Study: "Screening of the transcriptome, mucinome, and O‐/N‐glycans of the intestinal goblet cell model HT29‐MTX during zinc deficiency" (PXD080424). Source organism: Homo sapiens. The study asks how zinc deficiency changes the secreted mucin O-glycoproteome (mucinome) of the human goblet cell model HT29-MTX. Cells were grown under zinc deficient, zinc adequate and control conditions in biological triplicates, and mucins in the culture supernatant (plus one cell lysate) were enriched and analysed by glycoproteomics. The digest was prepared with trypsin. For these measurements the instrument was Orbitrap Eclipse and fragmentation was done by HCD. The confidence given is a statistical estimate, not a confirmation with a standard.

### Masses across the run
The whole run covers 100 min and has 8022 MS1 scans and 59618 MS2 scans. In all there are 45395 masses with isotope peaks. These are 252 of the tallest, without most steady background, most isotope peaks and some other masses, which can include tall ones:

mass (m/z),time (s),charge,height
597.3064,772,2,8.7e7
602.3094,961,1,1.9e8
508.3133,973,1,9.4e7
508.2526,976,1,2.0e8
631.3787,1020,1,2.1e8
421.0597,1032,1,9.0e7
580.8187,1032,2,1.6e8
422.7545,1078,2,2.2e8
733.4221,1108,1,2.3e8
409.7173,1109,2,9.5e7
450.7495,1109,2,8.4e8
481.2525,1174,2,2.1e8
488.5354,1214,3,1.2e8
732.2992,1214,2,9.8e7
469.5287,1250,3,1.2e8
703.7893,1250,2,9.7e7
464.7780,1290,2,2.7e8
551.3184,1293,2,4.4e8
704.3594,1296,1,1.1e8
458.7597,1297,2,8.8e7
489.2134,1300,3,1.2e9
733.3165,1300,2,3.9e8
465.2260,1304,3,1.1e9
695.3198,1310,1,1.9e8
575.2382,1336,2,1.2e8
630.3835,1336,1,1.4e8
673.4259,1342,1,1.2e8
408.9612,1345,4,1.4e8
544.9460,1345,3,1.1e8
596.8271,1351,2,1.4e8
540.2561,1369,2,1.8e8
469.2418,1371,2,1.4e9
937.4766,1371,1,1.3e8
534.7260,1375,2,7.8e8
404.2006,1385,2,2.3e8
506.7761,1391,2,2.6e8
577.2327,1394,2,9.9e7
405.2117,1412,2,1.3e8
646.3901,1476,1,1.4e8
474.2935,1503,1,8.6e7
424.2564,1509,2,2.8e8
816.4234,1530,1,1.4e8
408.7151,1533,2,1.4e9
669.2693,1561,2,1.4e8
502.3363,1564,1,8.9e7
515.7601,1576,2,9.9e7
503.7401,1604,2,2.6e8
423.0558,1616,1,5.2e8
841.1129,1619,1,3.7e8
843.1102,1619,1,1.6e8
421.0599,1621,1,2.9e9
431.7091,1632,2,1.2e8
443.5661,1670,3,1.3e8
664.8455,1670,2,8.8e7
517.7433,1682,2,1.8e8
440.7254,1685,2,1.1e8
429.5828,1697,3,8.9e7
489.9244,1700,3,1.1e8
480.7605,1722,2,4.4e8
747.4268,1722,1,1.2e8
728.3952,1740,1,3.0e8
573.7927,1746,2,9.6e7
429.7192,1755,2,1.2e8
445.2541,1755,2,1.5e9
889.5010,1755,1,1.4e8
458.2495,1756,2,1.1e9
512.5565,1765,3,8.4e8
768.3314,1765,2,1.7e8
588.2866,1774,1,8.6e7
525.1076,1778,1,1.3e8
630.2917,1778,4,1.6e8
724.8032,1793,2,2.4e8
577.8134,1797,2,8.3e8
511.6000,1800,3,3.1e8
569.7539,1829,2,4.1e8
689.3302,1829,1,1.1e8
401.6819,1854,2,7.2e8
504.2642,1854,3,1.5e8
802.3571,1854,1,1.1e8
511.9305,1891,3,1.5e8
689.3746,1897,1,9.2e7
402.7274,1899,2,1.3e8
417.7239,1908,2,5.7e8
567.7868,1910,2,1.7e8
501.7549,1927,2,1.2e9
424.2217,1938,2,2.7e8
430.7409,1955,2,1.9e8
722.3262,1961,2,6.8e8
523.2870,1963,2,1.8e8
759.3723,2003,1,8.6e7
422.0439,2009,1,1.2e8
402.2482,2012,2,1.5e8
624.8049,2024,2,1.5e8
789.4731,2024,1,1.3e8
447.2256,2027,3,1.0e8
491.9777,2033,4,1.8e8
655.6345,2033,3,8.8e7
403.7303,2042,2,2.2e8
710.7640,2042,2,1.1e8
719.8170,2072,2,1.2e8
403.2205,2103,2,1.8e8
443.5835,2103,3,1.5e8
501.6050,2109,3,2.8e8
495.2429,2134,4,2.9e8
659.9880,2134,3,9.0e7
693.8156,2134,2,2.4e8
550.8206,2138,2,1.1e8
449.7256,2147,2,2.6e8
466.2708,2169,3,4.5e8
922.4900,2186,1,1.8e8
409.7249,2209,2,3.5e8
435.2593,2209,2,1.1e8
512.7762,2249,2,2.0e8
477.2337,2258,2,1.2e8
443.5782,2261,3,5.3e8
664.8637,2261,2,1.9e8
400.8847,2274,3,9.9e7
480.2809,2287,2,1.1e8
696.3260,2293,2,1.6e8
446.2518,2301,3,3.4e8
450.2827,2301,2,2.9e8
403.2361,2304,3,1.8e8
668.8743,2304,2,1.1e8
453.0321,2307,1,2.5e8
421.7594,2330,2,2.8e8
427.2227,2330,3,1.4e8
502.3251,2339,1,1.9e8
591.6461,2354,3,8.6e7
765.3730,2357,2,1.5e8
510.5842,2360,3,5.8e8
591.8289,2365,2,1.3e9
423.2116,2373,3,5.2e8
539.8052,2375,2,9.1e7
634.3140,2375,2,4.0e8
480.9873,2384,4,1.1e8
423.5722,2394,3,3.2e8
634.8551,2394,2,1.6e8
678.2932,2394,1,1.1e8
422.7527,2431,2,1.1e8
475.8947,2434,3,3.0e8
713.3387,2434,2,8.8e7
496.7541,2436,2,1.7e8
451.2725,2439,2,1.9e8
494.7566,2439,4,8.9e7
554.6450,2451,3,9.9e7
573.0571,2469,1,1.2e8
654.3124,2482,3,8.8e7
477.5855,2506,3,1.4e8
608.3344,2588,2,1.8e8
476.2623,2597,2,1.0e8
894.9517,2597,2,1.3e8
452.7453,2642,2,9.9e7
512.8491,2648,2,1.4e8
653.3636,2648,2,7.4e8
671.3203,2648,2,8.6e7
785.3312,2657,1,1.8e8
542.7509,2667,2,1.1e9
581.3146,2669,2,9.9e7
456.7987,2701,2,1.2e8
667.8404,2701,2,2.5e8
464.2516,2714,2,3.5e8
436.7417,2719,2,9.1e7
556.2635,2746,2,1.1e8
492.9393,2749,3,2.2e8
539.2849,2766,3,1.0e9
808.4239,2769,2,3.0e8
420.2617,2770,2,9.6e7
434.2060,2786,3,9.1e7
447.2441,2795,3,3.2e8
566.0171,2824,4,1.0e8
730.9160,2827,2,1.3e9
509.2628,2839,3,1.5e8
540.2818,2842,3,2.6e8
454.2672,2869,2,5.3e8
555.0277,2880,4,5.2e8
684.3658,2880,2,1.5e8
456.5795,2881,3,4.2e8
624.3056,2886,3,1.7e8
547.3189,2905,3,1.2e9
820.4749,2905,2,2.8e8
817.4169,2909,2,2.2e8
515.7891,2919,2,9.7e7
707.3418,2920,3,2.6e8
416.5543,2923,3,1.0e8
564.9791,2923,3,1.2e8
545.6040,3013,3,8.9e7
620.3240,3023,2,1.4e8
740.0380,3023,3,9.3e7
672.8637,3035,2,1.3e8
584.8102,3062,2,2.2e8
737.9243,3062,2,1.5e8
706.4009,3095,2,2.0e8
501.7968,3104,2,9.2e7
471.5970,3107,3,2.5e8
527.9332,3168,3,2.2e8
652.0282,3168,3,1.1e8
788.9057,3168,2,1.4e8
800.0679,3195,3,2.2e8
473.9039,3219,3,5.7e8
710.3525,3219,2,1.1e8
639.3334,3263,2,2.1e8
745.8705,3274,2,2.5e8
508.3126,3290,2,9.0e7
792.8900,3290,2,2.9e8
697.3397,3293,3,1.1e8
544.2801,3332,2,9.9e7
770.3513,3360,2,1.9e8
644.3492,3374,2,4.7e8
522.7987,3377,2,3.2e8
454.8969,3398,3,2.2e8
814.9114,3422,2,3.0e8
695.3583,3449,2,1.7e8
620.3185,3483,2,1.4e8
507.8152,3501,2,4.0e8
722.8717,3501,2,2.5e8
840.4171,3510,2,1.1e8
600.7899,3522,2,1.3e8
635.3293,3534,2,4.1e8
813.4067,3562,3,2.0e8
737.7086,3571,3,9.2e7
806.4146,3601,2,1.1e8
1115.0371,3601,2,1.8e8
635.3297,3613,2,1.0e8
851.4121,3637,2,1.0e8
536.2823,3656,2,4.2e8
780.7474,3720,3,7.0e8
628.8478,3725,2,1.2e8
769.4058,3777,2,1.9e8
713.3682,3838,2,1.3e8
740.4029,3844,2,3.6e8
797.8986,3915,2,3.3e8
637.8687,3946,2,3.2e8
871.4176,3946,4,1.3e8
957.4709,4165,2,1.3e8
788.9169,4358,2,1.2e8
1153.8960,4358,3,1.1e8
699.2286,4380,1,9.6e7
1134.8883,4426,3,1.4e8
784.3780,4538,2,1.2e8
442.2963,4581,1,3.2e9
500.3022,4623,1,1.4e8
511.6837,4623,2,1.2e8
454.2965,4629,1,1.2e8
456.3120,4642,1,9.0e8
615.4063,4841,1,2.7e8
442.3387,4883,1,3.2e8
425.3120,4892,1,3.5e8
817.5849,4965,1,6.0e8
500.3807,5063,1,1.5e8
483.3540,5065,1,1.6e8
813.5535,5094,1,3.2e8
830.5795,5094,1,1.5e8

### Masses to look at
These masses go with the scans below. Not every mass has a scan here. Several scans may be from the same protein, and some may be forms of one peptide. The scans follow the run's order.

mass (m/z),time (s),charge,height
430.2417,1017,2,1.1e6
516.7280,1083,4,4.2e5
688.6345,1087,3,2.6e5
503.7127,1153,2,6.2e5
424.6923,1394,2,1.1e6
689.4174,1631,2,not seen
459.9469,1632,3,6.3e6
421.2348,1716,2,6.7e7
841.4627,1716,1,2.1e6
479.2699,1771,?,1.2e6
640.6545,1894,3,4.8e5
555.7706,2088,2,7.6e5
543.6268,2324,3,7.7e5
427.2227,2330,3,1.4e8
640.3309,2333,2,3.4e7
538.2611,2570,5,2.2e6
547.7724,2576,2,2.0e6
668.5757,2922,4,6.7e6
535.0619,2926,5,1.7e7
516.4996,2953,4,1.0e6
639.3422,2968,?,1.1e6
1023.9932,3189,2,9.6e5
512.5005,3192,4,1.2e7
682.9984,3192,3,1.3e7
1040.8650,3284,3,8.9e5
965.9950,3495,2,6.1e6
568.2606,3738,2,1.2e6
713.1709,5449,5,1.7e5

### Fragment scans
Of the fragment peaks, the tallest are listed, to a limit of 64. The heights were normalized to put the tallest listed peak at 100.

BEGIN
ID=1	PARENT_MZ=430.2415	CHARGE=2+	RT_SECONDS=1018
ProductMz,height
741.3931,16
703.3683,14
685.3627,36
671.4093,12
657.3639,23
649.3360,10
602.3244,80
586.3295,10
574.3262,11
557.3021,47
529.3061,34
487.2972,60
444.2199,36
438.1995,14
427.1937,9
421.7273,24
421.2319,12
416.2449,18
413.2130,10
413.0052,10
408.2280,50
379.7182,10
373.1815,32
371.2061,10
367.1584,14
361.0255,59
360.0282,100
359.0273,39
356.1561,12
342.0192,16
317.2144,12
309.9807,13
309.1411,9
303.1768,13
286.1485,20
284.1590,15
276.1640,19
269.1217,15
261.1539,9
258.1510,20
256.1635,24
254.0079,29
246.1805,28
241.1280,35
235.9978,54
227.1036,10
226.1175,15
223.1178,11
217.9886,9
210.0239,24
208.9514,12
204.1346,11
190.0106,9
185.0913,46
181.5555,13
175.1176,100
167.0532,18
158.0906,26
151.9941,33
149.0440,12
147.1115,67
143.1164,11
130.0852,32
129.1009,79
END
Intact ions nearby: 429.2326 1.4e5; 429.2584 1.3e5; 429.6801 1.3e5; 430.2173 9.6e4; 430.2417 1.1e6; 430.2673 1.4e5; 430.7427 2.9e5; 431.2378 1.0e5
Assigned peaks: {"158.0906": "y(1)-NH3", "175.1176": "y(1)", "241.1280": "b(2)-NH3", "286.1485": "y(2)-NH3", "303.1768": "y(2)", "356.1561": "b(3)-NH3", "371.2061": "y(6)-NH3²⁺", "373.1815": "b(3)", "379.7182": "y(6)²⁺", "421.2319": "p-H2O²⁺", "421.7273": "p-NH3²⁺", "427.1937": "b(4)-NH3", "444.2199": "b(4)", "487.2972": "y(4)", "529.3061": "a(5)", "557.3021": "b(5)", "602.3244": "y(5)", "657.3639": "a(6)", "685.3627": "b(6)", "741.3931": "y(6)-NH3"}
Proposed peptide: TRDALQR (99%)
Protein: Major vault protein (MVP, Q14764)

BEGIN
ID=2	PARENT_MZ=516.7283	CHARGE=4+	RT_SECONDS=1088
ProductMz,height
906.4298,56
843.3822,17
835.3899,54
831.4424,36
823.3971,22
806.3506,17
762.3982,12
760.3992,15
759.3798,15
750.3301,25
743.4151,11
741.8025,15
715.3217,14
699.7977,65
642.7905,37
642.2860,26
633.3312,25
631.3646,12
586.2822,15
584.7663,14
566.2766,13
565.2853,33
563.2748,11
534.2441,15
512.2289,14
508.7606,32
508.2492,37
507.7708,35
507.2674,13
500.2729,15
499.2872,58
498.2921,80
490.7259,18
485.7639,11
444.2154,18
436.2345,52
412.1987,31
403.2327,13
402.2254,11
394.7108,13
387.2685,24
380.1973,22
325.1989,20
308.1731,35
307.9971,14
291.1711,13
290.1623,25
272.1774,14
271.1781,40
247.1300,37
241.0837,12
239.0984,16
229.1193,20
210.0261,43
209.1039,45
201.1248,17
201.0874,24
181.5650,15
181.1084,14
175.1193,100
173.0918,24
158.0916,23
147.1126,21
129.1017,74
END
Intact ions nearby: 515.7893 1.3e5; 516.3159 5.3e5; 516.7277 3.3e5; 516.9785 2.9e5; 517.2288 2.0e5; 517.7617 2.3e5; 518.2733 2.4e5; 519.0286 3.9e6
Assigned peaks: {"129.1017": "y(1)-H2O", "147.1126": "y(1)", "181.1084": "a(2)", "209.1039": "b(2)", "290.1623": "b(3)-H2O", "308.1731": "b(3)", "436.2345": "b(4)", "490.7259": "y(8)²⁺", "512.2289": "p-H2O⁴⁺", "534.2441": "y(9)²⁺", "565.2853": "b(5)", "584.7663": "y(10)²⁺", "586.2822": "y(5)", "642.2860": "y(11)²⁺", "642.7905": "y(11)²⁺+i", "699.7977": "y(12)²⁺", "715.3217": "y(6)", "741.8025": "y(13)-NH3²⁺", "750.3301": "y(13)²⁺", "843.3822": "y(7)"}
Proposed peptide: HAVQETDDTSHQEAAC(+57.02)HK (99%)
Protein: Alpha-1-antiproteinase (SERPINA1, P34955, Bos taurus), a common contaminant

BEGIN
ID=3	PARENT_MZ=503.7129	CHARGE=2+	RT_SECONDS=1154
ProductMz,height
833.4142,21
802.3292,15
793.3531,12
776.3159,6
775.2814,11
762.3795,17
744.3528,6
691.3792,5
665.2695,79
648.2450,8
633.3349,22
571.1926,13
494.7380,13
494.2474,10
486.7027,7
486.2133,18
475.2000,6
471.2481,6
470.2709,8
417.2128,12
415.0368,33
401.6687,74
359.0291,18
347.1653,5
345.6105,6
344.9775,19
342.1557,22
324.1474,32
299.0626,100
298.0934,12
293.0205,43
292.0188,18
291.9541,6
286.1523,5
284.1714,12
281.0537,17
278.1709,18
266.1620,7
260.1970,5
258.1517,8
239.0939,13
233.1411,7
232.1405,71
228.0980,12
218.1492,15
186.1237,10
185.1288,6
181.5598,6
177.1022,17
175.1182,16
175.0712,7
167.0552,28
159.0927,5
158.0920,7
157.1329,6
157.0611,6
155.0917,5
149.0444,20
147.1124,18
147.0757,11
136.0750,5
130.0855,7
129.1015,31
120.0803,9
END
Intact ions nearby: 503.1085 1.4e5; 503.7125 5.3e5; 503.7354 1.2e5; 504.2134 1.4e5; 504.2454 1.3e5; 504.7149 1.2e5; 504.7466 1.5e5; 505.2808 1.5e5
Assigned peaks: {"120.0803": "imm(F)", "158.0920": "y(1)-NH3", "175.1182": "y(1)", "177.1022": "a(2)", "232.1405": "y(2)", "233.1411": "y(2)+i", "324.1474": "b(3)-H2O", "342.1557": "b(3)", "347.1653": "y(3)", "401.6687": "y(7)²⁺", "475.2000": "y(8)²⁺", "648.2450": "y(6)-NH3", "665.2695": "y(6)", "775.2814": "b(7)", "802.3292": "y(7)"}
Proposed peptide: GFHC(+57.02)SADGR (99%)
Protein: Progranulin (GRN, P28799)
Apparently also in the isolation window: SSAEYSVHK (2+), giving y(1) 147.1124, b(2) 175.0712, y(2) 284.1714, y(4) 470.2709, y(5) 633.3349, y(6) 762.3795, y(7) 833.4142

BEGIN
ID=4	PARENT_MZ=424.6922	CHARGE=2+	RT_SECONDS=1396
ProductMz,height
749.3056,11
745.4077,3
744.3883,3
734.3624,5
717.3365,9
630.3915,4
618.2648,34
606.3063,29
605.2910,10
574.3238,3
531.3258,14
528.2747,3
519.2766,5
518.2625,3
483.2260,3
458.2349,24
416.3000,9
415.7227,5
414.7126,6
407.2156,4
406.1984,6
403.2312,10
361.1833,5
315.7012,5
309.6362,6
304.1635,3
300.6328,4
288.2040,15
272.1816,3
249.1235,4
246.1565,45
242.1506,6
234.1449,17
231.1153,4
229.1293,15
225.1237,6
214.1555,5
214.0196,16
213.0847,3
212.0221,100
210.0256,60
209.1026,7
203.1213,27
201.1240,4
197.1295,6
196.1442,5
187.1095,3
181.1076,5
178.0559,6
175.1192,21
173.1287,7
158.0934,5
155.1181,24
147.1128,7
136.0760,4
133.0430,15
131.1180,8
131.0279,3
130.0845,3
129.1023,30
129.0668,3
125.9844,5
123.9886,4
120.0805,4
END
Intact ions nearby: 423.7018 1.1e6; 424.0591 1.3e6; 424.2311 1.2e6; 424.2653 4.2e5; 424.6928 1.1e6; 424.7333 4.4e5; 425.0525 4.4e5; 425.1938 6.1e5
Assigned peaks: {"133.0430": "imm(C(cam))", "158.0934": "y(1)-NH3", "175.1192": "y(1)", "203.1213": "a(2)", "229.1293": "y(2)-NH3", "231.1153": "b(2)", "246.1565": "y(2)", "300.6328": "y(5)-H2O²⁺", "309.6362": "y(5)²⁺", "361.1833": "y(3)", "458.2349": "y(4)", "618.2648": "y(5)", "749.3056": "y(6)"}
Proposed peptide: VMC(+57.02)PDAR (99%)
Protein: Progranulin (GRN, P28799)

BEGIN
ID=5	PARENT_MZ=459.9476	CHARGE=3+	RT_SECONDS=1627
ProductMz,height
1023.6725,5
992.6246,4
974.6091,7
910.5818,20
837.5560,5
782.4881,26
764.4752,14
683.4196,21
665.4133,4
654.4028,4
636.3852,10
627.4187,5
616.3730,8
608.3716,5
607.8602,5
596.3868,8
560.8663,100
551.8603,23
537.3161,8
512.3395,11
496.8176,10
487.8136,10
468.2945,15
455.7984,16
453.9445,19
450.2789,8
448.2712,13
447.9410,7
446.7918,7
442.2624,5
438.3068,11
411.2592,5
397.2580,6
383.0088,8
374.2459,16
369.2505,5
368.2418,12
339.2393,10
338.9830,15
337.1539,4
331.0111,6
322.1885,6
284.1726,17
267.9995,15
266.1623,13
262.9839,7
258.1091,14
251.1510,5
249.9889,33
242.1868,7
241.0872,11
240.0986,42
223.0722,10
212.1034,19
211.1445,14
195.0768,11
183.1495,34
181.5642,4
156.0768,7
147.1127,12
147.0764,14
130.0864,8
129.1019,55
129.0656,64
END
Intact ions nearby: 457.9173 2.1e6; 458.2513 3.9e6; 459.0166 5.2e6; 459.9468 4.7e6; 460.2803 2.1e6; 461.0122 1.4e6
Assigned peaks: {"129.1019": "y(1)-H2O", "130.0864": "y(1)-NH3", "147.1127": "y(1)", "183.1495": "int(PL-CO)", "211.1445": "int(PL)", "240.0986": "b(2)-H2O", "242.1868": "int(LK)", "251.1510": "int(LH)", "258.1091": "b(2)", "266.1623": "y(2)-H2O", "284.1726": "y(2)", "322.1885": "int(ALH)", "337.1539": "b(3)-H2O", "339.2393": "int(PLK)", "374.2459": "y(10)³⁺", "397.2580": "y(3)", "438.3068": "int(PLKV)", "446.7918": "y(8)-H2O²⁺", "453.9445": "p-H2O³⁺", "455.7984": "y(8)²⁺", "468.2945": "y(4)", "512.3395": "y(9)²⁺", "551.8603": "y(10)-H2O²⁺", "560.8663": "y(10)²⁺", "596.3868": "y(5)", "607.8602": "b(11)-NH3²⁺", "616.3730": "b(11)²⁺", "665.4133": "y(6)-H2O", "683.4196": "y(6)", "764.4752": "y(7)-H2O", "782.4881": "y(7)", "910.5818": "y(8)", "1023.6725": "y(9)"}
Proposed peptide: EQPLKVSKALHK (99%)
Protein: Alpha-1-antiproteinase (SERPINA1, P34955, Bos taurus), a common contaminant

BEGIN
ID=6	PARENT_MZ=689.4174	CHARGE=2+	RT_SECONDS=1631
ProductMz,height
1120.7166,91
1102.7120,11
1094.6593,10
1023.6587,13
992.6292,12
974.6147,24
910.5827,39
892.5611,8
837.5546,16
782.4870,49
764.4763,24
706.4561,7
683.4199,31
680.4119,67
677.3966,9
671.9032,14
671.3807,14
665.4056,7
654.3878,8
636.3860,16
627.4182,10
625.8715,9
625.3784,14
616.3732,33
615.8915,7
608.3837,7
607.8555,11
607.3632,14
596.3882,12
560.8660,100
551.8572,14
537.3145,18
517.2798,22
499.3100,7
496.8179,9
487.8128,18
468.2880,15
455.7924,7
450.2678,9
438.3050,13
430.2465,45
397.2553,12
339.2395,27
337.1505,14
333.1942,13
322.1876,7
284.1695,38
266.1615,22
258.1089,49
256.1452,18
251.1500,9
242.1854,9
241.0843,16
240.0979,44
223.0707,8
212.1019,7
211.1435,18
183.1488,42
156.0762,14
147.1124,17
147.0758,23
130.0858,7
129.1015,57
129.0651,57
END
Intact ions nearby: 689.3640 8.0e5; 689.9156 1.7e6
The same neutral mass as scan 5, in a different charge state and at about the same time. The peaks in common include scan 5's y(4), y(5), y(6), y(7), y(8), y(8)²⁺, y(9) and y(10)²⁺.
Assigned peaks: {"129.1015": "y(1)-H2O", "130.0858": "y(1)-NH3", "147.1124": "y(1)", "183.1488": "int(PL-CO)", "211.1435": "int(PL)", "240.0979": "b(2)-H2O", "241.0843": "b(2)-NH3", "242.1854": "int(LK)", "251.1500": "int(LH)", "258.1089": "b(2)", "266.1615": "y(2)-H2O", "284.1695": "y(2)", "322.1876": "int(ALH)", "337.1505": "b(3)-H2O", "339.2395": "int(PLK)", "397.2553": "y(3)", "438.3050": "int(PLKV)", "455.7924": "y(8)²⁺", "468.2880": "y(4)", "551.8572": "y(10)-H2O²⁺", "560.8660": "y(10)²⁺", "596.3882": "y(5)", "607.3632": "b(11)-H2O²⁺", "607.8555": "b(11)-NH3²⁺", "615.8915": "y(11)-H2O²⁺", "665.4056": "y(6)-H2O", "677.3966": "b(6)-H2O", "680.4119": "p-H2O²⁺", "683.4199": "y(6)", "764.4763": "y(7)-H2O", "782.4870": "y(7)", "892.5611": "y(8)-H2O", "910.5827": "y(8)", "1023.6587": "y(9)", "1094.6593": "b(10)", "1102.7120": "y(10)-H2O", "1120.7166": "y(10)"}
Proposed peptide: EQPLKVSKALHK (99%)
Protein: Alpha-1-antiproteinase (SERPINA1, P34955, Bos taurus), a common contaminant

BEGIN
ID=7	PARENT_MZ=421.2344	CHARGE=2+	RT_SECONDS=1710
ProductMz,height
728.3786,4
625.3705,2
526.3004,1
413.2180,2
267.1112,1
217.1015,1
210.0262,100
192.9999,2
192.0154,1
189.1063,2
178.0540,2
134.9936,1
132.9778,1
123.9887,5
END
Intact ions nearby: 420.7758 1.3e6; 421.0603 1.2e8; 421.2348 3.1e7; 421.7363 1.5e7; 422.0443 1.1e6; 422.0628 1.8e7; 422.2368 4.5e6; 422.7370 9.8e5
Assigned peaks: {"413.2180": "y(3)", "526.3004": "y(4)", "728.3786": "y(6)"}
Proposed peptide: LMALEHK (90%)
Protein: Chromodomain-helicase-DNA-binding protein 6 (CHD6, Q8TD26)

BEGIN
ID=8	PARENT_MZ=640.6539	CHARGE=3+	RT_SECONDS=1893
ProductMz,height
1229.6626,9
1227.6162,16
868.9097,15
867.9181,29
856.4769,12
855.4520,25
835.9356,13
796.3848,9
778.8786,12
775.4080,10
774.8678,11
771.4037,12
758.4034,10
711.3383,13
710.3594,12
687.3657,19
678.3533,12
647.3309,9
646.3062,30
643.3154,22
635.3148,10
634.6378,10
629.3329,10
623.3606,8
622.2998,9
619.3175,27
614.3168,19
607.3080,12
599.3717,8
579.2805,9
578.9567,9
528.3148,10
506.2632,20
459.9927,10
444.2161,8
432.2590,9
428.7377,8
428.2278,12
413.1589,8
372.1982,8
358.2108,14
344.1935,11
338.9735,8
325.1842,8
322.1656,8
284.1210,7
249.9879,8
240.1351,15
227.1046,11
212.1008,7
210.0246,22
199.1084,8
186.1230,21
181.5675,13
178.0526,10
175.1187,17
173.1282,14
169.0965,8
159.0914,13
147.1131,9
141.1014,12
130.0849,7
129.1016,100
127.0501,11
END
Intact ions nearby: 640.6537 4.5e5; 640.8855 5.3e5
Assigned peaks: {"159.0914": "imm(W)", "169.0965": "b(2)-NH3", "175.1187": "y(1)", "186.1230": "b(2)", "322.1656": "y(5)²⁺", "372.1982": "b(3)", "428.2278": "b(7)-H2O²⁺", "506.2632": "y(4)", "619.3175": "p-CH4SO³⁺", "629.3329": "b(5)", "634.6378": "p-H2O³⁺", "643.3154": "y(5)", "646.3062": "y(10)²⁺", "678.3533": "y(11)-CH4SO²⁺", "710.3594": "y(11)²⁺", "771.4037": "y(6)", "774.8678": "y(12)²⁺", "855.4520": "b(7)-H2O", "867.9181": "y(13)²⁺", "1227.6162": "y(10)-CH4SO"}
Proposed peptide: GKWEKPFEM(+15.99)KHTTER (99%)
Protein: Alpha-1-antiproteinase (SERPINA1, P34955, Bos taurus), a common contaminant

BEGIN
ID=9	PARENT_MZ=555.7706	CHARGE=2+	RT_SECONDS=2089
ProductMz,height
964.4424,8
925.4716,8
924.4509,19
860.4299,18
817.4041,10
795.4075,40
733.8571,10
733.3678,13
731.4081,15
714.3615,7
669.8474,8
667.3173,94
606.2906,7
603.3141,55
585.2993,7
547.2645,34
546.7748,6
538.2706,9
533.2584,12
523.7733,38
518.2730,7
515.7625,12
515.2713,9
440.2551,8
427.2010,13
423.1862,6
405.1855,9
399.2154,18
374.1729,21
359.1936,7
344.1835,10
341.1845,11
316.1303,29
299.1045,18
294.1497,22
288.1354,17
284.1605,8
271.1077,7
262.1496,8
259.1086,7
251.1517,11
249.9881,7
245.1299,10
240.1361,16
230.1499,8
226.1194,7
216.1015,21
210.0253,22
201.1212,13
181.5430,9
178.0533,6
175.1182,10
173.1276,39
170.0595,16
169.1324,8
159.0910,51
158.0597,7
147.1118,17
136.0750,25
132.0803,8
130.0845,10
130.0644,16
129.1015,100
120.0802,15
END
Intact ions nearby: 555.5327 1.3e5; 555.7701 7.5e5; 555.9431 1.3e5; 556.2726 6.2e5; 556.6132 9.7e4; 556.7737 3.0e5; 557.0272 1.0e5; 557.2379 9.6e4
Assigned peaks: {"120.0802": "imm(F)", "129.1015": "y(1)-H2O", "130.0845": "y(1)-NH3", "147.1118": "y(1)", "159.0910": "imm(W)", "230.1499": "y(2)-CH4SO", "288.1354": "a(2)", "294.1497": "y(2)", "316.1303": "b(2)", "359.1936": "y(3)-CH4SO", "374.1729": "int(PFE)", "405.1855": "y(3)-H2O", "423.1862": "y(3)", "427.2010": "b(3)-NH3", "523.7733": "p-CH4SO²⁺", "547.2645": "p-NH3²⁺", "603.3141": "y(5)-CH4SO", "667.3173": "y(5)", "731.4081": "y(6)-CH4SO", "795.4075": "y(6)", "817.4041": "b(6)", "924.4509": "y(7)", "964.4424": "b(7)"}
Proposed peptide: WEKPFEM(+15.99)K (99%)
Protein: Alpha-1-antiproteinase (SERPINA1, P34955, Bos taurus), a common contaminant

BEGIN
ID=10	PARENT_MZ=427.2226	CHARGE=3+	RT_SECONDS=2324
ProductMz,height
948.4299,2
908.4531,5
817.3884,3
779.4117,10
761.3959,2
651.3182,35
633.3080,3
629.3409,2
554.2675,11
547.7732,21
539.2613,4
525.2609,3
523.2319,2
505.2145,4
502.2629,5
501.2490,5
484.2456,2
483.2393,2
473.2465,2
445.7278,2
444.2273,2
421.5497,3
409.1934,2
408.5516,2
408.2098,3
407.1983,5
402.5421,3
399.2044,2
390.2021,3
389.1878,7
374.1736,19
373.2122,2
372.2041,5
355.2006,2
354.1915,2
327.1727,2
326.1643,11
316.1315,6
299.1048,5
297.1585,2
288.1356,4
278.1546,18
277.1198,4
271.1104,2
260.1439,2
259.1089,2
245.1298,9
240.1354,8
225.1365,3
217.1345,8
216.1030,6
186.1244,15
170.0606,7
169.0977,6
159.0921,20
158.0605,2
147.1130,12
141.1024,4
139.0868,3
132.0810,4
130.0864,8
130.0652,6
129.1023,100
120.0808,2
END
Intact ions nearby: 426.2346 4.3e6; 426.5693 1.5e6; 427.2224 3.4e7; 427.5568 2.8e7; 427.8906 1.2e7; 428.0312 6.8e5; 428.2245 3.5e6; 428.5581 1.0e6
Against scan 8, the neutral mass is about 640.29 Da lighter. Recurring here: scan 8's b(2), b(3) and b(5). Moved by the same mass, divided by the ion's charge: that scan's y(10)²⁺ to 326.1643 (y(5)²⁺ here), y(13)²⁺ to 547.7732 (y(8)²⁺ here).
Assigned peaks: {"120.0808": "imm(F)", "129.1023": "y(1)-H2O", "130.0864": "y(1)-NH3", "147.1130": "y(1)", "159.0921": "imm(W)", "169.0977": "b(2)-NH3", "186.1244": "b(2)", "217.1345": "int(PF-CO)", "245.1298": "int(PF)", "259.1089": "int(FE-H2O)", "260.1439": "y(2)-H2O", "277.1198": "int(FE)", "278.1546": "y(2)", "288.1356": "int(WE-CO)", "316.1315": "int(WE)", "326.1643": "y(5)²⁺", "354.1915": "b(3)-H2O", "355.2006": "int(EKP)", "372.2041": "b(3)", "374.1736": "int(PFE)", "389.1878": "y(3)-H2O", "407.1983": "y(3)", "421.5497": "p-NH3³⁺", "444.2273": "int(KWE)", "445.7278": "y(7)-H2O²⁺", "483.2393": "b(4)-H2O", "501.2490": "b(4)", "505.2145": "int(PFEM)", "539.2613": "y(8)-NH3²⁺", "547.7732": "y(8)²⁺", "554.2675": "y(4)", "629.3409": "b(5)", "633.3080": "y(5)-H2O", "651.3182": "y(5)", "761.3959": "y(6)-H2O", "779.4117": "y(6)", "908.4531": "y(7)"}
Proposed peptide: GKWEKPFEMK (99%)
Protein: Alpha-1-antiproteinase (SERPINA1, P34955, Bos taurus), a common contaminant

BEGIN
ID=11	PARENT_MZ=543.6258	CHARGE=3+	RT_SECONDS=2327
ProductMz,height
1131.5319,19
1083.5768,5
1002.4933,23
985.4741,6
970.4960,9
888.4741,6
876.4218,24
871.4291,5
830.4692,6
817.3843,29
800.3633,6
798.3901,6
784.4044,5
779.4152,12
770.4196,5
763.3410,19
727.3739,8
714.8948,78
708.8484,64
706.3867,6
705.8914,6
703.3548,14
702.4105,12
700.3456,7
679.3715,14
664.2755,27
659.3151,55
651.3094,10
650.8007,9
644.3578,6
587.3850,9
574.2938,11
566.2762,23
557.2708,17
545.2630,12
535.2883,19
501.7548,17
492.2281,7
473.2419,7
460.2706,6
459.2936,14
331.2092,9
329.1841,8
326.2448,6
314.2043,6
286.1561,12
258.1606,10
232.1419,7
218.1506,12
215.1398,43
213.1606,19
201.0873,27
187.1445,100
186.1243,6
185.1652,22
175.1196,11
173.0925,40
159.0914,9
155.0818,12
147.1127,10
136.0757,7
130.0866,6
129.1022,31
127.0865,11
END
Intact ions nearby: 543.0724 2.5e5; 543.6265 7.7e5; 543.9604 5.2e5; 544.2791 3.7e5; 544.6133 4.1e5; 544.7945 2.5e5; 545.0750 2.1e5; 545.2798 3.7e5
Assigned peaks: {"129.1022": "y(1)-H2O", "130.0866": "y(1)-NH3", "147.1127": "y(1)", "173.0925": "a(2)", "201.0873": "b(2)", "218.1506": "y(2)", "329.1841": "y(3)-NH3", "459.2936": "y(4)", "679.3715": "y(13)²⁺", "702.4105": "y(7)", "705.8914": "y(14)-H2O²⁺", "706.3867": "y(14)-NH3²⁺", "714.8948": "y(14)²⁺", "770.4196": "y(15)-H2O²⁺", "779.4152": "y(15)²⁺", "888.4741": "y(9)"}
Proposed peptide: AEAARIEGEGSVLQAK (99%)
Protein: Major vault protein (MVP, Q14764)

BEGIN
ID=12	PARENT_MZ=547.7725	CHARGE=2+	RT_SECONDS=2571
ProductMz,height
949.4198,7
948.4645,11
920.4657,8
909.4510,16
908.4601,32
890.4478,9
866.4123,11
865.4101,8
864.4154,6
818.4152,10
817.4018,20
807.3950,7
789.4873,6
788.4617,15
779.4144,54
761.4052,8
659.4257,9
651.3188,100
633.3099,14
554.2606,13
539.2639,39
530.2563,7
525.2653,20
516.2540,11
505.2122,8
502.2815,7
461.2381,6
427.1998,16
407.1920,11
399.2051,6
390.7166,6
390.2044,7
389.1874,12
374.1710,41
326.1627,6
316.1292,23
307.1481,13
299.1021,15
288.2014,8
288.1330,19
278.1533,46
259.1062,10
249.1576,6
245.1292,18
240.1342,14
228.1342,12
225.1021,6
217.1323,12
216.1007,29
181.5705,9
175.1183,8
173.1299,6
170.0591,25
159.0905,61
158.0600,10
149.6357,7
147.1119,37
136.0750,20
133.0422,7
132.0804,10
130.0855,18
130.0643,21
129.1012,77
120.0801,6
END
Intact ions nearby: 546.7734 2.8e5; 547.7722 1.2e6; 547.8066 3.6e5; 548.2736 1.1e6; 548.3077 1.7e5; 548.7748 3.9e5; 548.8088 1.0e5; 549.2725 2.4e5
Against scan 9, the neutral mass is about 16.00 Da lighter. Recurring here: scan 9's b(2), b(6) and y(1). Shifted by that mass: scan 9's y(2) to 278.1533, y(3) to 407.1920, y(5) to 651.3188, y(6) to 779.4144, y(7) to 908.4601.
Assigned peaks: {"120.0801": "imm(F)", "129.1012": "y(1)-H2O", "130.0855": "y(1)-NH3", "147.1119": "y(1)", "159.0905": "imm(W)", "217.1323": "int(PF-CO)", "245.1292": "int(PF)", "278.1533": "y(2)", "288.1330": "a(2)", "316.1292": "b(2)", "326.1627": "y(5)²⁺", "374.1710": "int(PFE)", "389.1874": "y(3)-H2O", "390.2044": "y(6)²⁺", "407.1920": "y(3)", "427.1998": "b(3)-NH3", "505.2122": "int(PFEM)", "539.2639": "p-NH3²⁺", "554.2606": "y(4)", "633.3099": "y(5)-H2O", "651.3188": "y(5)", "761.4052": "y(6)-H2O", "779.4144": "y(6)", "817.4018": "b(6)", "890.4478": "y(7)-H2O", "908.4601": "y(7)"}
Proposed peptide: WEKPFEMK (99%)
Protein: Alpha-1-antiproteinase (SERPINA1, P34955, Bos taurus), a common contaminant

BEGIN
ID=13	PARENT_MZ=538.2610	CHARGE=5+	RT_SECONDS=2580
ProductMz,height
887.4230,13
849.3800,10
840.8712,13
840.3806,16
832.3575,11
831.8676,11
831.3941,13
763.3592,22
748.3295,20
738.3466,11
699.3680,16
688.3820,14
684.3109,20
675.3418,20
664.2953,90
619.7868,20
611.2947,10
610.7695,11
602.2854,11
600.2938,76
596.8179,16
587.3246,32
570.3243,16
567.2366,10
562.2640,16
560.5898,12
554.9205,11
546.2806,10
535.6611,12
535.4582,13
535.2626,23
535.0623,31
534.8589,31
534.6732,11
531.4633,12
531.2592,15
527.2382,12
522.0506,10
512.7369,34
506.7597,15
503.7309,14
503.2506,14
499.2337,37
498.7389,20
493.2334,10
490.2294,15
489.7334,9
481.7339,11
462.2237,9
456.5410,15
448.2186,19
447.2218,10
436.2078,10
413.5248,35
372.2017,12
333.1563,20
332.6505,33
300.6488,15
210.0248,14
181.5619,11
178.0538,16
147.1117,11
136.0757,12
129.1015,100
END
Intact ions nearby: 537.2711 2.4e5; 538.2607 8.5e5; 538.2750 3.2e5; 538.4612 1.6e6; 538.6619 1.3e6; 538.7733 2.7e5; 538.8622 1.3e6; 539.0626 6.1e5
Assigned peaks: {"300.6488": "y(5)-CH4SO²⁺", "332.6505": "y(5)²⁺", "372.2017": "y(3)-CH4SO", "413.5248": "b(10)³⁺", "456.5410": "b(11)³⁺", "499.2337": "int(DFHV)", "503.7309": "b(8)-H2O²⁺", "512.7369": "b(8)²⁺", "534.8589": "p-NH3⁵⁺", "535.0623": "p-NH3⁵⁺+i", "535.2626": "p-NH3⁵⁺+2i", "535.4582": "p-NH3⁵⁺+3i", "546.2806": "y(9)²⁺", "562.2640": "b(9)²⁺", "567.2366": "y(4)", "596.8179": "y(10)²⁺", "600.2938": "y(5)-CH4SO", "610.7695": "b(10)-H2O²⁺", "619.7868": "b(10)²⁺", "664.2953": "y(5)", "675.3418": "b(17)³⁺", "684.3109": "b(11)²⁺", "699.3680": "y(6)-CH4SO", "748.3295": "b(12)²⁺", "763.3592": "y(6)", "840.3806": "b(14)-H2O²⁺", "840.8712": "b(14)-NH3²⁺", "849.3800": "b(14)²⁺"}
Proposed peptide: HTTERDFHVDEQTTVKVPMM(+15.99)NR (65%); else HTTERDFHVDEQTTVKVPM(+15.99)MNR (25%)
Localization is not certain.
Protein: Alpha-1-antiproteinase (SERPINA1, P34955, Bos taurus), a common contaminant

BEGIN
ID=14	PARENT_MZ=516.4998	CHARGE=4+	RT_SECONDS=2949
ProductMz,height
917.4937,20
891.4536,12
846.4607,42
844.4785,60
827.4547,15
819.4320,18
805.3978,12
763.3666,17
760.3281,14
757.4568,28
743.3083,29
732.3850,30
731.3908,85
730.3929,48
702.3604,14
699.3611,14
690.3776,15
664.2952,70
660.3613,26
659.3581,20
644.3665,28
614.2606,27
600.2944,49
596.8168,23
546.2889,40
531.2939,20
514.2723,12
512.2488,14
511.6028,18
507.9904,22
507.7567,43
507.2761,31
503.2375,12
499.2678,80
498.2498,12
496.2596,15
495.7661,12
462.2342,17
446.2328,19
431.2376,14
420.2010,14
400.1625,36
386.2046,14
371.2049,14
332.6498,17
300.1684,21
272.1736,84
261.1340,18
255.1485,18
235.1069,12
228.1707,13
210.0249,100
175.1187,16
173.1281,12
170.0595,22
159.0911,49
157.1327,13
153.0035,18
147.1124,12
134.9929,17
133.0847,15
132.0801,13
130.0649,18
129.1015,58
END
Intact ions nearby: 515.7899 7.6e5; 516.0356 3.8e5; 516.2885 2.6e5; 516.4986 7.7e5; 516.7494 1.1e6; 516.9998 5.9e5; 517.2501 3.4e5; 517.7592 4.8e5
Assigned peaks: {"175.1187": "y(1)", "235.1069": "a(2)", "332.6498": "y(5)²⁺", "400.1625": "b(3)", "420.2010": "y(3)", "446.2328": "y(7)²⁺", "495.7661": "y(8)²⁺", "503.2375": "y(4)-CH4SO", "512.2488": "p-NH3⁴⁺", "546.2889": "y(9)²⁺", "596.8168": "y(10)²⁺", "600.2944": "y(5)-CH4SO", "614.2606": "b(5)", "664.2952": "y(5)", "699.3611": "y(6)-CH4SO", "743.3083": "b(6)", "763.3666": "y(6)", "827.4547": "y(7)-CH4SO", "891.4536": "y(7)"}
Proposed peptide: DFHVDEQTTVKVPM(+15.99)MNR (80%); else DFHVDEQTTVKVPMM(+15.99)NR (20%)
Localization is not certain.
Protein: Alpha-1-antiproteinase (SERPINA1, P34955, Bos taurus), a common contaminant

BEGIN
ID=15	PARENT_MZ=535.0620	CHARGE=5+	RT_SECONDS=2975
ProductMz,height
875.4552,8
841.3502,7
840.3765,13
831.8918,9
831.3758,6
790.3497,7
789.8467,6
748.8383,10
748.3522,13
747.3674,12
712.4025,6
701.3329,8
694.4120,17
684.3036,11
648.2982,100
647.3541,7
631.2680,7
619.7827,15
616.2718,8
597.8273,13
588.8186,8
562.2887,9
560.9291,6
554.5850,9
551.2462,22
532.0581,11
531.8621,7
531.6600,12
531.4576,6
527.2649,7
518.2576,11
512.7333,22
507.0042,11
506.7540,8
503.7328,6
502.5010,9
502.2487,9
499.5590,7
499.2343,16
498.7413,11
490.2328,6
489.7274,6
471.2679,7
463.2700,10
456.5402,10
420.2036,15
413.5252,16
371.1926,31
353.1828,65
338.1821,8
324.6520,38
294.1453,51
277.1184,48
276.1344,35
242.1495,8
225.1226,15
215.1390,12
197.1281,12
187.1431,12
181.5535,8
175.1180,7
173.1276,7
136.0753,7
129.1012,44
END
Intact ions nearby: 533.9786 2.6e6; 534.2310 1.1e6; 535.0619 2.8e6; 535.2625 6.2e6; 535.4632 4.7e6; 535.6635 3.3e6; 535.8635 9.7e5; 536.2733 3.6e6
Assigned peaks: {"175.1180": "y(1)", "324.6520": "y(5)²⁺", "413.5252": "b(10)³⁺", "420.2036": "y(3)", "456.5402": "b(11)³⁺", "499.2343": "int(DFHV)", "503.7328": "b(8)-H2O²⁺", "512.7333": "b(8)²⁺", "531.4576": "p-H2O⁵⁺", "531.6600": "p-NH3⁵⁺", "531.8621": "p-NH3⁵⁺+i", "532.0581": "p-NH3⁵⁺+2i", "551.2462": "y(4)", "588.8186": "y(10)²⁺", "619.7827": "b(10)²⁺", "631.2680": "y(5)-NH3", "648.2982": "y(5)", "684.3036": "b(11)²⁺", "747.3674": "y(6)", "789.8467": "b(13)-H2O²⁺", "790.3497": "b(13)-NH3²⁺", "840.3765": "b(14)-H2O²⁺", "875.4552": "y(7)"}
Proposed peptide: HTTERDFHVDEQTTVKVPMMNR (90%)
Protein: Alpha-1-antiproteinase (SERPINA1, P34955, Bos taurus), a common contaminant

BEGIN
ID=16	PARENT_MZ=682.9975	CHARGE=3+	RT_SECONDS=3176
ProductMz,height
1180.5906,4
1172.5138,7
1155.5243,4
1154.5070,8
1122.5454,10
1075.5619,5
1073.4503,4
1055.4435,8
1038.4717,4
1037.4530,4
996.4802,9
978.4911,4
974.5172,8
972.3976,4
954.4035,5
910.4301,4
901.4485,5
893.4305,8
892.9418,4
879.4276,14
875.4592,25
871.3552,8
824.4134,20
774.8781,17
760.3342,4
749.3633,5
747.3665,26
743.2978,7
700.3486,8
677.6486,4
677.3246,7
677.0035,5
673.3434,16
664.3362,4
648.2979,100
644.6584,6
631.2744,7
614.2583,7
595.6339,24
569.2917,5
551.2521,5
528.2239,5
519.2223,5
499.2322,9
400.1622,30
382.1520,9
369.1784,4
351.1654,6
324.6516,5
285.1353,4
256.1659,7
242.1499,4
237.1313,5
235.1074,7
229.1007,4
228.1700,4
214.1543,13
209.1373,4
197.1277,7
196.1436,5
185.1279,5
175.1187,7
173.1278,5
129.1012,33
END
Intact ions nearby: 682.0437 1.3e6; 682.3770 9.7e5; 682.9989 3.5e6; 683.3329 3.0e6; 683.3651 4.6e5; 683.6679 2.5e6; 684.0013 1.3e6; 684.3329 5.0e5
Against scan 15, this peptide measures about 624.30 Da lighter. Shared peaks include scan 15's y(1), y(4), y(5), y(5)²⁺, y(6) and y(7).
Assigned peaks: {"175.1187": "y(1)", "197.1277": "int(VP)", "228.1700": "int(VK)", "229.1007": "int(PM)", "235.1074": "a(2)", "285.1353": "int(FH)", "324.6516": "y(5)²⁺", "382.1520": "b(3)-H2O", "400.1622": "b(3)", "499.2322": "b(4)", "528.2239": "b(9)-H2O²⁺", "551.2521": "y(4)", "595.6339": "y(15)³⁺", "614.2583": "b(5)", "631.2744": "y(5)-NH3", "648.2979": "y(5)", "677.0035": "p-H2O³⁺", "677.3246": "p-NH3³⁺", "700.3486": "b(12)²⁺", "743.2978": "b(6)", "747.3665": "y(6)", "774.8781": "y(13)²⁺", "824.4134": "y(14)²⁺", "871.3552": "b(7)", "875.4592": "y(7)", "892.9418": "y(15)²⁺", "954.4035": "b(8)-H2O", "972.3976": "b(8)", "974.5172": "y(8)", "1055.4435": "b(9)-H2O", "1073.4503": "b(9)", "1075.5619": "y(9)", "1154.5070": "b(10)-H2O", "1172.5138": "b(10)"}
Proposed peptide: DFHVDEQTTVKVPMMNR (99%)
Protein: Alpha-1-antiproteinase (SERPINA1, P34955, Bos taurus), a common contaminant

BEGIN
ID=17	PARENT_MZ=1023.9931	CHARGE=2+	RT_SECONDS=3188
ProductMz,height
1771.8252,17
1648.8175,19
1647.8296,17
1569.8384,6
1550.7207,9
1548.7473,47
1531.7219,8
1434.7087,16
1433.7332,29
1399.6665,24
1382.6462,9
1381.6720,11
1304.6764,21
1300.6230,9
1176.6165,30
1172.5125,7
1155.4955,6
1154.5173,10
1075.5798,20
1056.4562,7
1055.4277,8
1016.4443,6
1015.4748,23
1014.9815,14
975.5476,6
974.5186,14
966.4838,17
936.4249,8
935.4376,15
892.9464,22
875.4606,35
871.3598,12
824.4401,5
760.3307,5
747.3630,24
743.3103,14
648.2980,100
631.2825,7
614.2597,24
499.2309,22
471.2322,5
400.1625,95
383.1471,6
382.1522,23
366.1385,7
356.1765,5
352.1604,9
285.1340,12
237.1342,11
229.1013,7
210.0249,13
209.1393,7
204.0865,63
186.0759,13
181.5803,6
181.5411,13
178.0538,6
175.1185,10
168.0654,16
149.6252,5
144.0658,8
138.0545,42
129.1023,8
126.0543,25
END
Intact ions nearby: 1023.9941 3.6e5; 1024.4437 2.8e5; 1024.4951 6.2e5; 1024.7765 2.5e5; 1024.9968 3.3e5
The same neutral mass as scan 16, at another charge and at about the same time. Shared peaks include scan 16's b(10), y(1), y(5), y(6), y(7), y(8), y(9) and y(15)²⁺.
Assigned peaks: {"175.1185": "y(1)", "209.1393": "int(HV-CO)", "229.1013": "int(PM)", "237.1342": "int(HV)", "285.1340": "int(FH)", "352.1604": "int(HVD)", "382.1522": "b(3)-H2O", "400.1625": "b(3)", "471.2322": "a(4)", "499.2309": "b(4)", "614.2597": "b(5)", "648.2980": "y(5)", "743.3103": "b(6)", "747.3630": "y(6)", "871.3598": "b(7)", "875.4606": "y(7)", "892.9464": "y(15)²⁺", "966.4838": "y(16)²⁺", "974.5186": "y(8)", "1014.9815": "p-H2O²⁺", "1015.4748": "p-NH3²⁺", "1055.4277": "b(9)-H2O", "1075.5798": "y(9)", "1154.5173": "b(10)-H2O", "1155.4955": "b(10)-NH3", "1172.5125": "b(10)", "1176.6165": "y(10)", "1300.6230": "b(11)", "1304.6764": "y(11)", "1381.6720": "b(12)-H2O", "1382.6462": "b(12)-NH3", "1399.6665": "b(12)", "1433.7332": "y(12)", "1531.7219": "y(13)-NH3", "1548.7473": "y(13)", "1647.8296": "y(14)"}
Proposed peptide: DFHVDEQTTVKVPMMNR (99%)
Protein: Alpha-1-antiproteinase (SERPINA1, P34955, Bos taurus), a common contaminant

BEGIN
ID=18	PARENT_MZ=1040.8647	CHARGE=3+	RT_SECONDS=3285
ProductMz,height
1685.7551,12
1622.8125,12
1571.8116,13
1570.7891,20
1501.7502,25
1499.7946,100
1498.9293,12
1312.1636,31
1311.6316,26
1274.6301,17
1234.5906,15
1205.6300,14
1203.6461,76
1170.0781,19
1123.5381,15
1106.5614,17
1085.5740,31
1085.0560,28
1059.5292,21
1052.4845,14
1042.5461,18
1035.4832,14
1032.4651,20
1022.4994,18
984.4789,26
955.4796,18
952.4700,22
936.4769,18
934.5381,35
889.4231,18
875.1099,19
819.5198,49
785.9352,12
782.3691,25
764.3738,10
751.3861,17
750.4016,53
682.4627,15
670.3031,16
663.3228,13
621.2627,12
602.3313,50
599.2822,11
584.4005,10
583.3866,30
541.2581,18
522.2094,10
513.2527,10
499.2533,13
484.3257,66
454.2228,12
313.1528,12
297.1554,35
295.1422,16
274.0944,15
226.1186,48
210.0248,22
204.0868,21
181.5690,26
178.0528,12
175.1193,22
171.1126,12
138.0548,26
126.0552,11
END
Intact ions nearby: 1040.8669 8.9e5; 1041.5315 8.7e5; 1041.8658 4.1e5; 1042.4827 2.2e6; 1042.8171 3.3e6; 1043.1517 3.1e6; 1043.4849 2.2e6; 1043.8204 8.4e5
Assigned peaks: {"171.1126": "b(2)", "175.1193": "y(1)", "226.1186": "int(PQ)", "295.1422": "int(SPQ-H2O)", "297.1554": "b(4)-H2O", "313.1528": "int(SPQ)", "484.3257": "y(4)", "499.2533": "b(6)", "541.2581": "int(PGEGIS)", "583.3866": "y(5)", "602.3313": "y(11)²⁺", "621.2627": "int(PGDN(+0.98)HV)", "682.4627": "y(6)", "750.4016": "y(14)²⁺", "782.3691": "b(9)", "819.5198": "y(7)", "934.5381": "y(8)", "952.4700": "b(11)", "1085.0560": "y(21)²⁺", "1203.6461": "y(11)", "1499.7946": "y(14)"}
Proposed peptide: VASGPSPGEGISPQSAQAPQAPGDN(+0.98)HVVPVLR (90%)
Protein: Major vault protein (MVP, Q14764)

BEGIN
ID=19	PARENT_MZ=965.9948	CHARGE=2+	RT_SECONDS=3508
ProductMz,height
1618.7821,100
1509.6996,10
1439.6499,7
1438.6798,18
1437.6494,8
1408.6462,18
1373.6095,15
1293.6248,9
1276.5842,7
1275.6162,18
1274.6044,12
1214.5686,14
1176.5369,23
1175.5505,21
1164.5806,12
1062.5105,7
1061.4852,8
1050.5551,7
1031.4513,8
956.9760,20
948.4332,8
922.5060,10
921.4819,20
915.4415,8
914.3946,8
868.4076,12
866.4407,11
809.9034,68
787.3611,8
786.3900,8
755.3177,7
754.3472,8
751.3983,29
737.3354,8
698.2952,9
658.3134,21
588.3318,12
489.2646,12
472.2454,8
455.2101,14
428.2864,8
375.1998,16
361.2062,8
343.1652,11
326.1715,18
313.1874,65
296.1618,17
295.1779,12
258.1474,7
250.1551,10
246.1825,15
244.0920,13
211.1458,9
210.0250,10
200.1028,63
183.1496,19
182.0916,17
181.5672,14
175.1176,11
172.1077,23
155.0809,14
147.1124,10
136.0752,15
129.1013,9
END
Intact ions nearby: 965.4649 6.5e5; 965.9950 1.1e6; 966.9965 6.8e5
Assigned peaks: {"129.1013": "y(1)-H2O", "136.0752": "imm(Y)", "147.1124": "y(1)", "172.1077": "a(2)", "182.0916": "b(2)-H2O", "200.1028": "b(2)", "244.0920": "int(EN)", "246.1825": "y(2)", "295.1779": "b(3)-H2O", "296.1618": "b(3)-NH3", "313.1874": "b(3)", "326.1715": "int(PLD)", "361.2062": "y(3)", "455.2101": "int(PLDE)", "472.2454": "y(4)-NH3", "489.2646": "y(4)", "588.3318": "y(5)", "698.2952": "int(PLDENE)", "751.3983": "y(6)", "809.9034": "y(14)²⁺", "866.4407": "y(15)²⁺", "956.9760": "p-H2O²⁺", "1050.5551": "y(9)", "1164.5806": "y(10)", "1275.6162": "y(11)-H2O", "1276.5842": "y(11)-NH3", "1293.6248": "y(11)", "1408.6462": "y(12)", "1618.7821": "y(14)"}
Proposed peptide: QAIPLDENEGIYVQDVK (99%)
Protein: Major vault protein (MVP, Q14764)

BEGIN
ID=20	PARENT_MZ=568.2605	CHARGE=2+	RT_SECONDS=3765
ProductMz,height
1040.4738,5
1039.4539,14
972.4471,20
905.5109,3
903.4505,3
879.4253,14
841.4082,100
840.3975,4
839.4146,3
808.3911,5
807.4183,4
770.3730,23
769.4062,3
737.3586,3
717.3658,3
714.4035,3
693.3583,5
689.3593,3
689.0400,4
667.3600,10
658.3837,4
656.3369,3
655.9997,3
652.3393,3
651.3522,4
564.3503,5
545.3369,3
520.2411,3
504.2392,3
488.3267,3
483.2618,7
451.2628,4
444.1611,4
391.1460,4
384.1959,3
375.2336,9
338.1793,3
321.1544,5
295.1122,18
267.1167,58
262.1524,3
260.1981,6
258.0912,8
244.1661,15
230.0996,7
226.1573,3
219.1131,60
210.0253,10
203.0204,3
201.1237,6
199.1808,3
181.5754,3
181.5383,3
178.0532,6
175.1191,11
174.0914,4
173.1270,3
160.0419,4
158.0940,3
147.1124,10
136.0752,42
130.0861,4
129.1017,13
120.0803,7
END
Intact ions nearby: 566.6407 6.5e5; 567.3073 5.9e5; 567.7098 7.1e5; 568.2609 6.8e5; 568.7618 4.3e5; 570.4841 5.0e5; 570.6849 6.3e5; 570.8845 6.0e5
Assigned peaks: {"136.0752": "imm(Y)", "158.0940": "y(1)-NH3", "175.1191": "y(1)", "267.1167": "a(2)", "295.1122": "b(2)", "321.1544": "y(2)-NH3", "338.1793": "y(2)", "391.1460": "int(ACCL)", "451.2628": "y(3)", "564.3503": "y(4)", "667.3600": "y(5)", "770.3730": "y(6)", "841.4082": "y(7)", "972.4471": "y(8)"}
Proposed peptide: YMACCLLYR (99%)
Protein: Tubulin alpha-1B chain (TUBA1B, P68363) (or a close relative)

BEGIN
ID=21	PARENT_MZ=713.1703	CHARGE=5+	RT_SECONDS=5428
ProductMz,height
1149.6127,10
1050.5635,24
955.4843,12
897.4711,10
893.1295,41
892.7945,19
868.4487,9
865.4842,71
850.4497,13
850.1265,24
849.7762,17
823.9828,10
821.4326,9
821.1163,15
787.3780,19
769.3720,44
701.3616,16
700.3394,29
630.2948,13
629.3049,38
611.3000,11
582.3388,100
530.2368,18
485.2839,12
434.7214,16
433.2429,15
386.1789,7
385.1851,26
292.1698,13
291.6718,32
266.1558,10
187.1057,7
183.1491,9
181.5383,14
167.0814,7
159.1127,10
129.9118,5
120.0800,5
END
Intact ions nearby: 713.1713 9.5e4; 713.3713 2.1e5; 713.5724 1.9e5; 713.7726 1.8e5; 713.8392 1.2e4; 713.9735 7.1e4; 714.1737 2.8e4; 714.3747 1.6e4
Assigned peaks: none
Proposed peptide: unidentified

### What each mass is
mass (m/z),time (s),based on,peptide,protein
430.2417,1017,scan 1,TRDALQR,MVP
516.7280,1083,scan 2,HAVQETDDTSHQEAAC(+57.02)HK,"SERPINA1 of Bos taurus, a contaminant"
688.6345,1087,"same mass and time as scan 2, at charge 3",HAVQETDDTSHQEAAC(+57.02)HK,"SERPINA1 of Bos taurus, a contaminant"
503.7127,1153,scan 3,GFHC(+57.02)SADGR,GRN
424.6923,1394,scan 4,VMC(+57.02)PDAR,GRN
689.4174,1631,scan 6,EQPLKVSKALHK,"SERPINA1 of Bos taurus, a contaminant"
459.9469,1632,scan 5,EQPLKVSKALHK,"SERPINA1 of Bos taurus, a contaminant"
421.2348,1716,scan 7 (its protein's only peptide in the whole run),LMALEHK,CHD6 (rests on one peptide)
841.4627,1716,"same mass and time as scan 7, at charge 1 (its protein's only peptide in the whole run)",LMALEHK,CHD6 (rests on one peptide)
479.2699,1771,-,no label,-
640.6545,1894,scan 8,GKWEKPFEM(+15.99)KHTTER,"SERPINA1 of Bos taurus, a contaminant"
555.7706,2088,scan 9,WEKPFEM(+15.99)K,"SERPINA1 of Bos taurus, a contaminant"
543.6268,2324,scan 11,AEAARIEGEGSVLQAK,MVP
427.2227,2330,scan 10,GKWEKPFEMK,"SERPINA1 of Bos taurus, a contaminant"
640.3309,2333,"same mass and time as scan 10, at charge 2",GKWEKPFEMK,"SERPINA1 of Bos taurus, a contaminant"
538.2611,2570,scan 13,HTTERDFHVDEQTTVKVPMM(+15.99)NR (site uncertain),"SERPINA1 of Bos taurus, a contaminant"
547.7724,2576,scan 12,WEKPFEMK,"SERPINA1 of Bos taurus, a contaminant"
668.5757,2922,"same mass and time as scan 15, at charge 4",HTTERDFHVDEQTTVKVPMMNR,"SERPINA1 of Bos taurus, a contaminant"
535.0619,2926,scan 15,HTTERDFHVDEQTTVKVPMMNR,"SERPINA1 of Bos taurus, a contaminant"
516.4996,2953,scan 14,DFHVDEQTTVKVPM(+15.99)MNR (site uncertain),"SERPINA1 of Bos taurus, a contaminant"
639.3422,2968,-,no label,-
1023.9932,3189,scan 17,DFHVDEQTTVKVPMMNR,"SERPINA1 of Bos taurus, a contaminant"
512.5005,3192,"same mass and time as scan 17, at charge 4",DFHVDEQTTVKVPMMNR,"SERPINA1 of Bos taurus, a contaminant"
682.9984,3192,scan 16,DFHVDEQTTVKVPMMNR,"SERPINA1 of Bos taurus, a contaminant"
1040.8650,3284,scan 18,VASGPSPGEGISPQSAQAPQAPGDN(+0.98)HVVPVLR,MVP
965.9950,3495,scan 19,QAIPLDENEGIYVQDVK,MVP
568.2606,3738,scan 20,YMACCLLYR,TUBA1B (or a close relative)
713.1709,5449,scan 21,no label,-

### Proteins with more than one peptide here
- Scans 1, 11, 18 and 19: 4 peptides of Major vault protein (MVP, Q14764). These scans cover residues 378-394, 650-656, 730-745 and 862-893 of its 893 residues.
- Scans 2, 5, 6, 8, 9, 10, 12, 13, 14, 15, 16 and 17: 7 peptides of Alpha-1-antiproteinase (SERPINA1, P34955, Bos taurus), a common contaminant. These scans cover residues 30-47, 214-245 and 346-357 of its 416 residues.
- Scans 3 and 4: 2 peptides of Progranulin (GRN, P28799). These scans cover residues 102-110 and 206-212 of its 593 residues.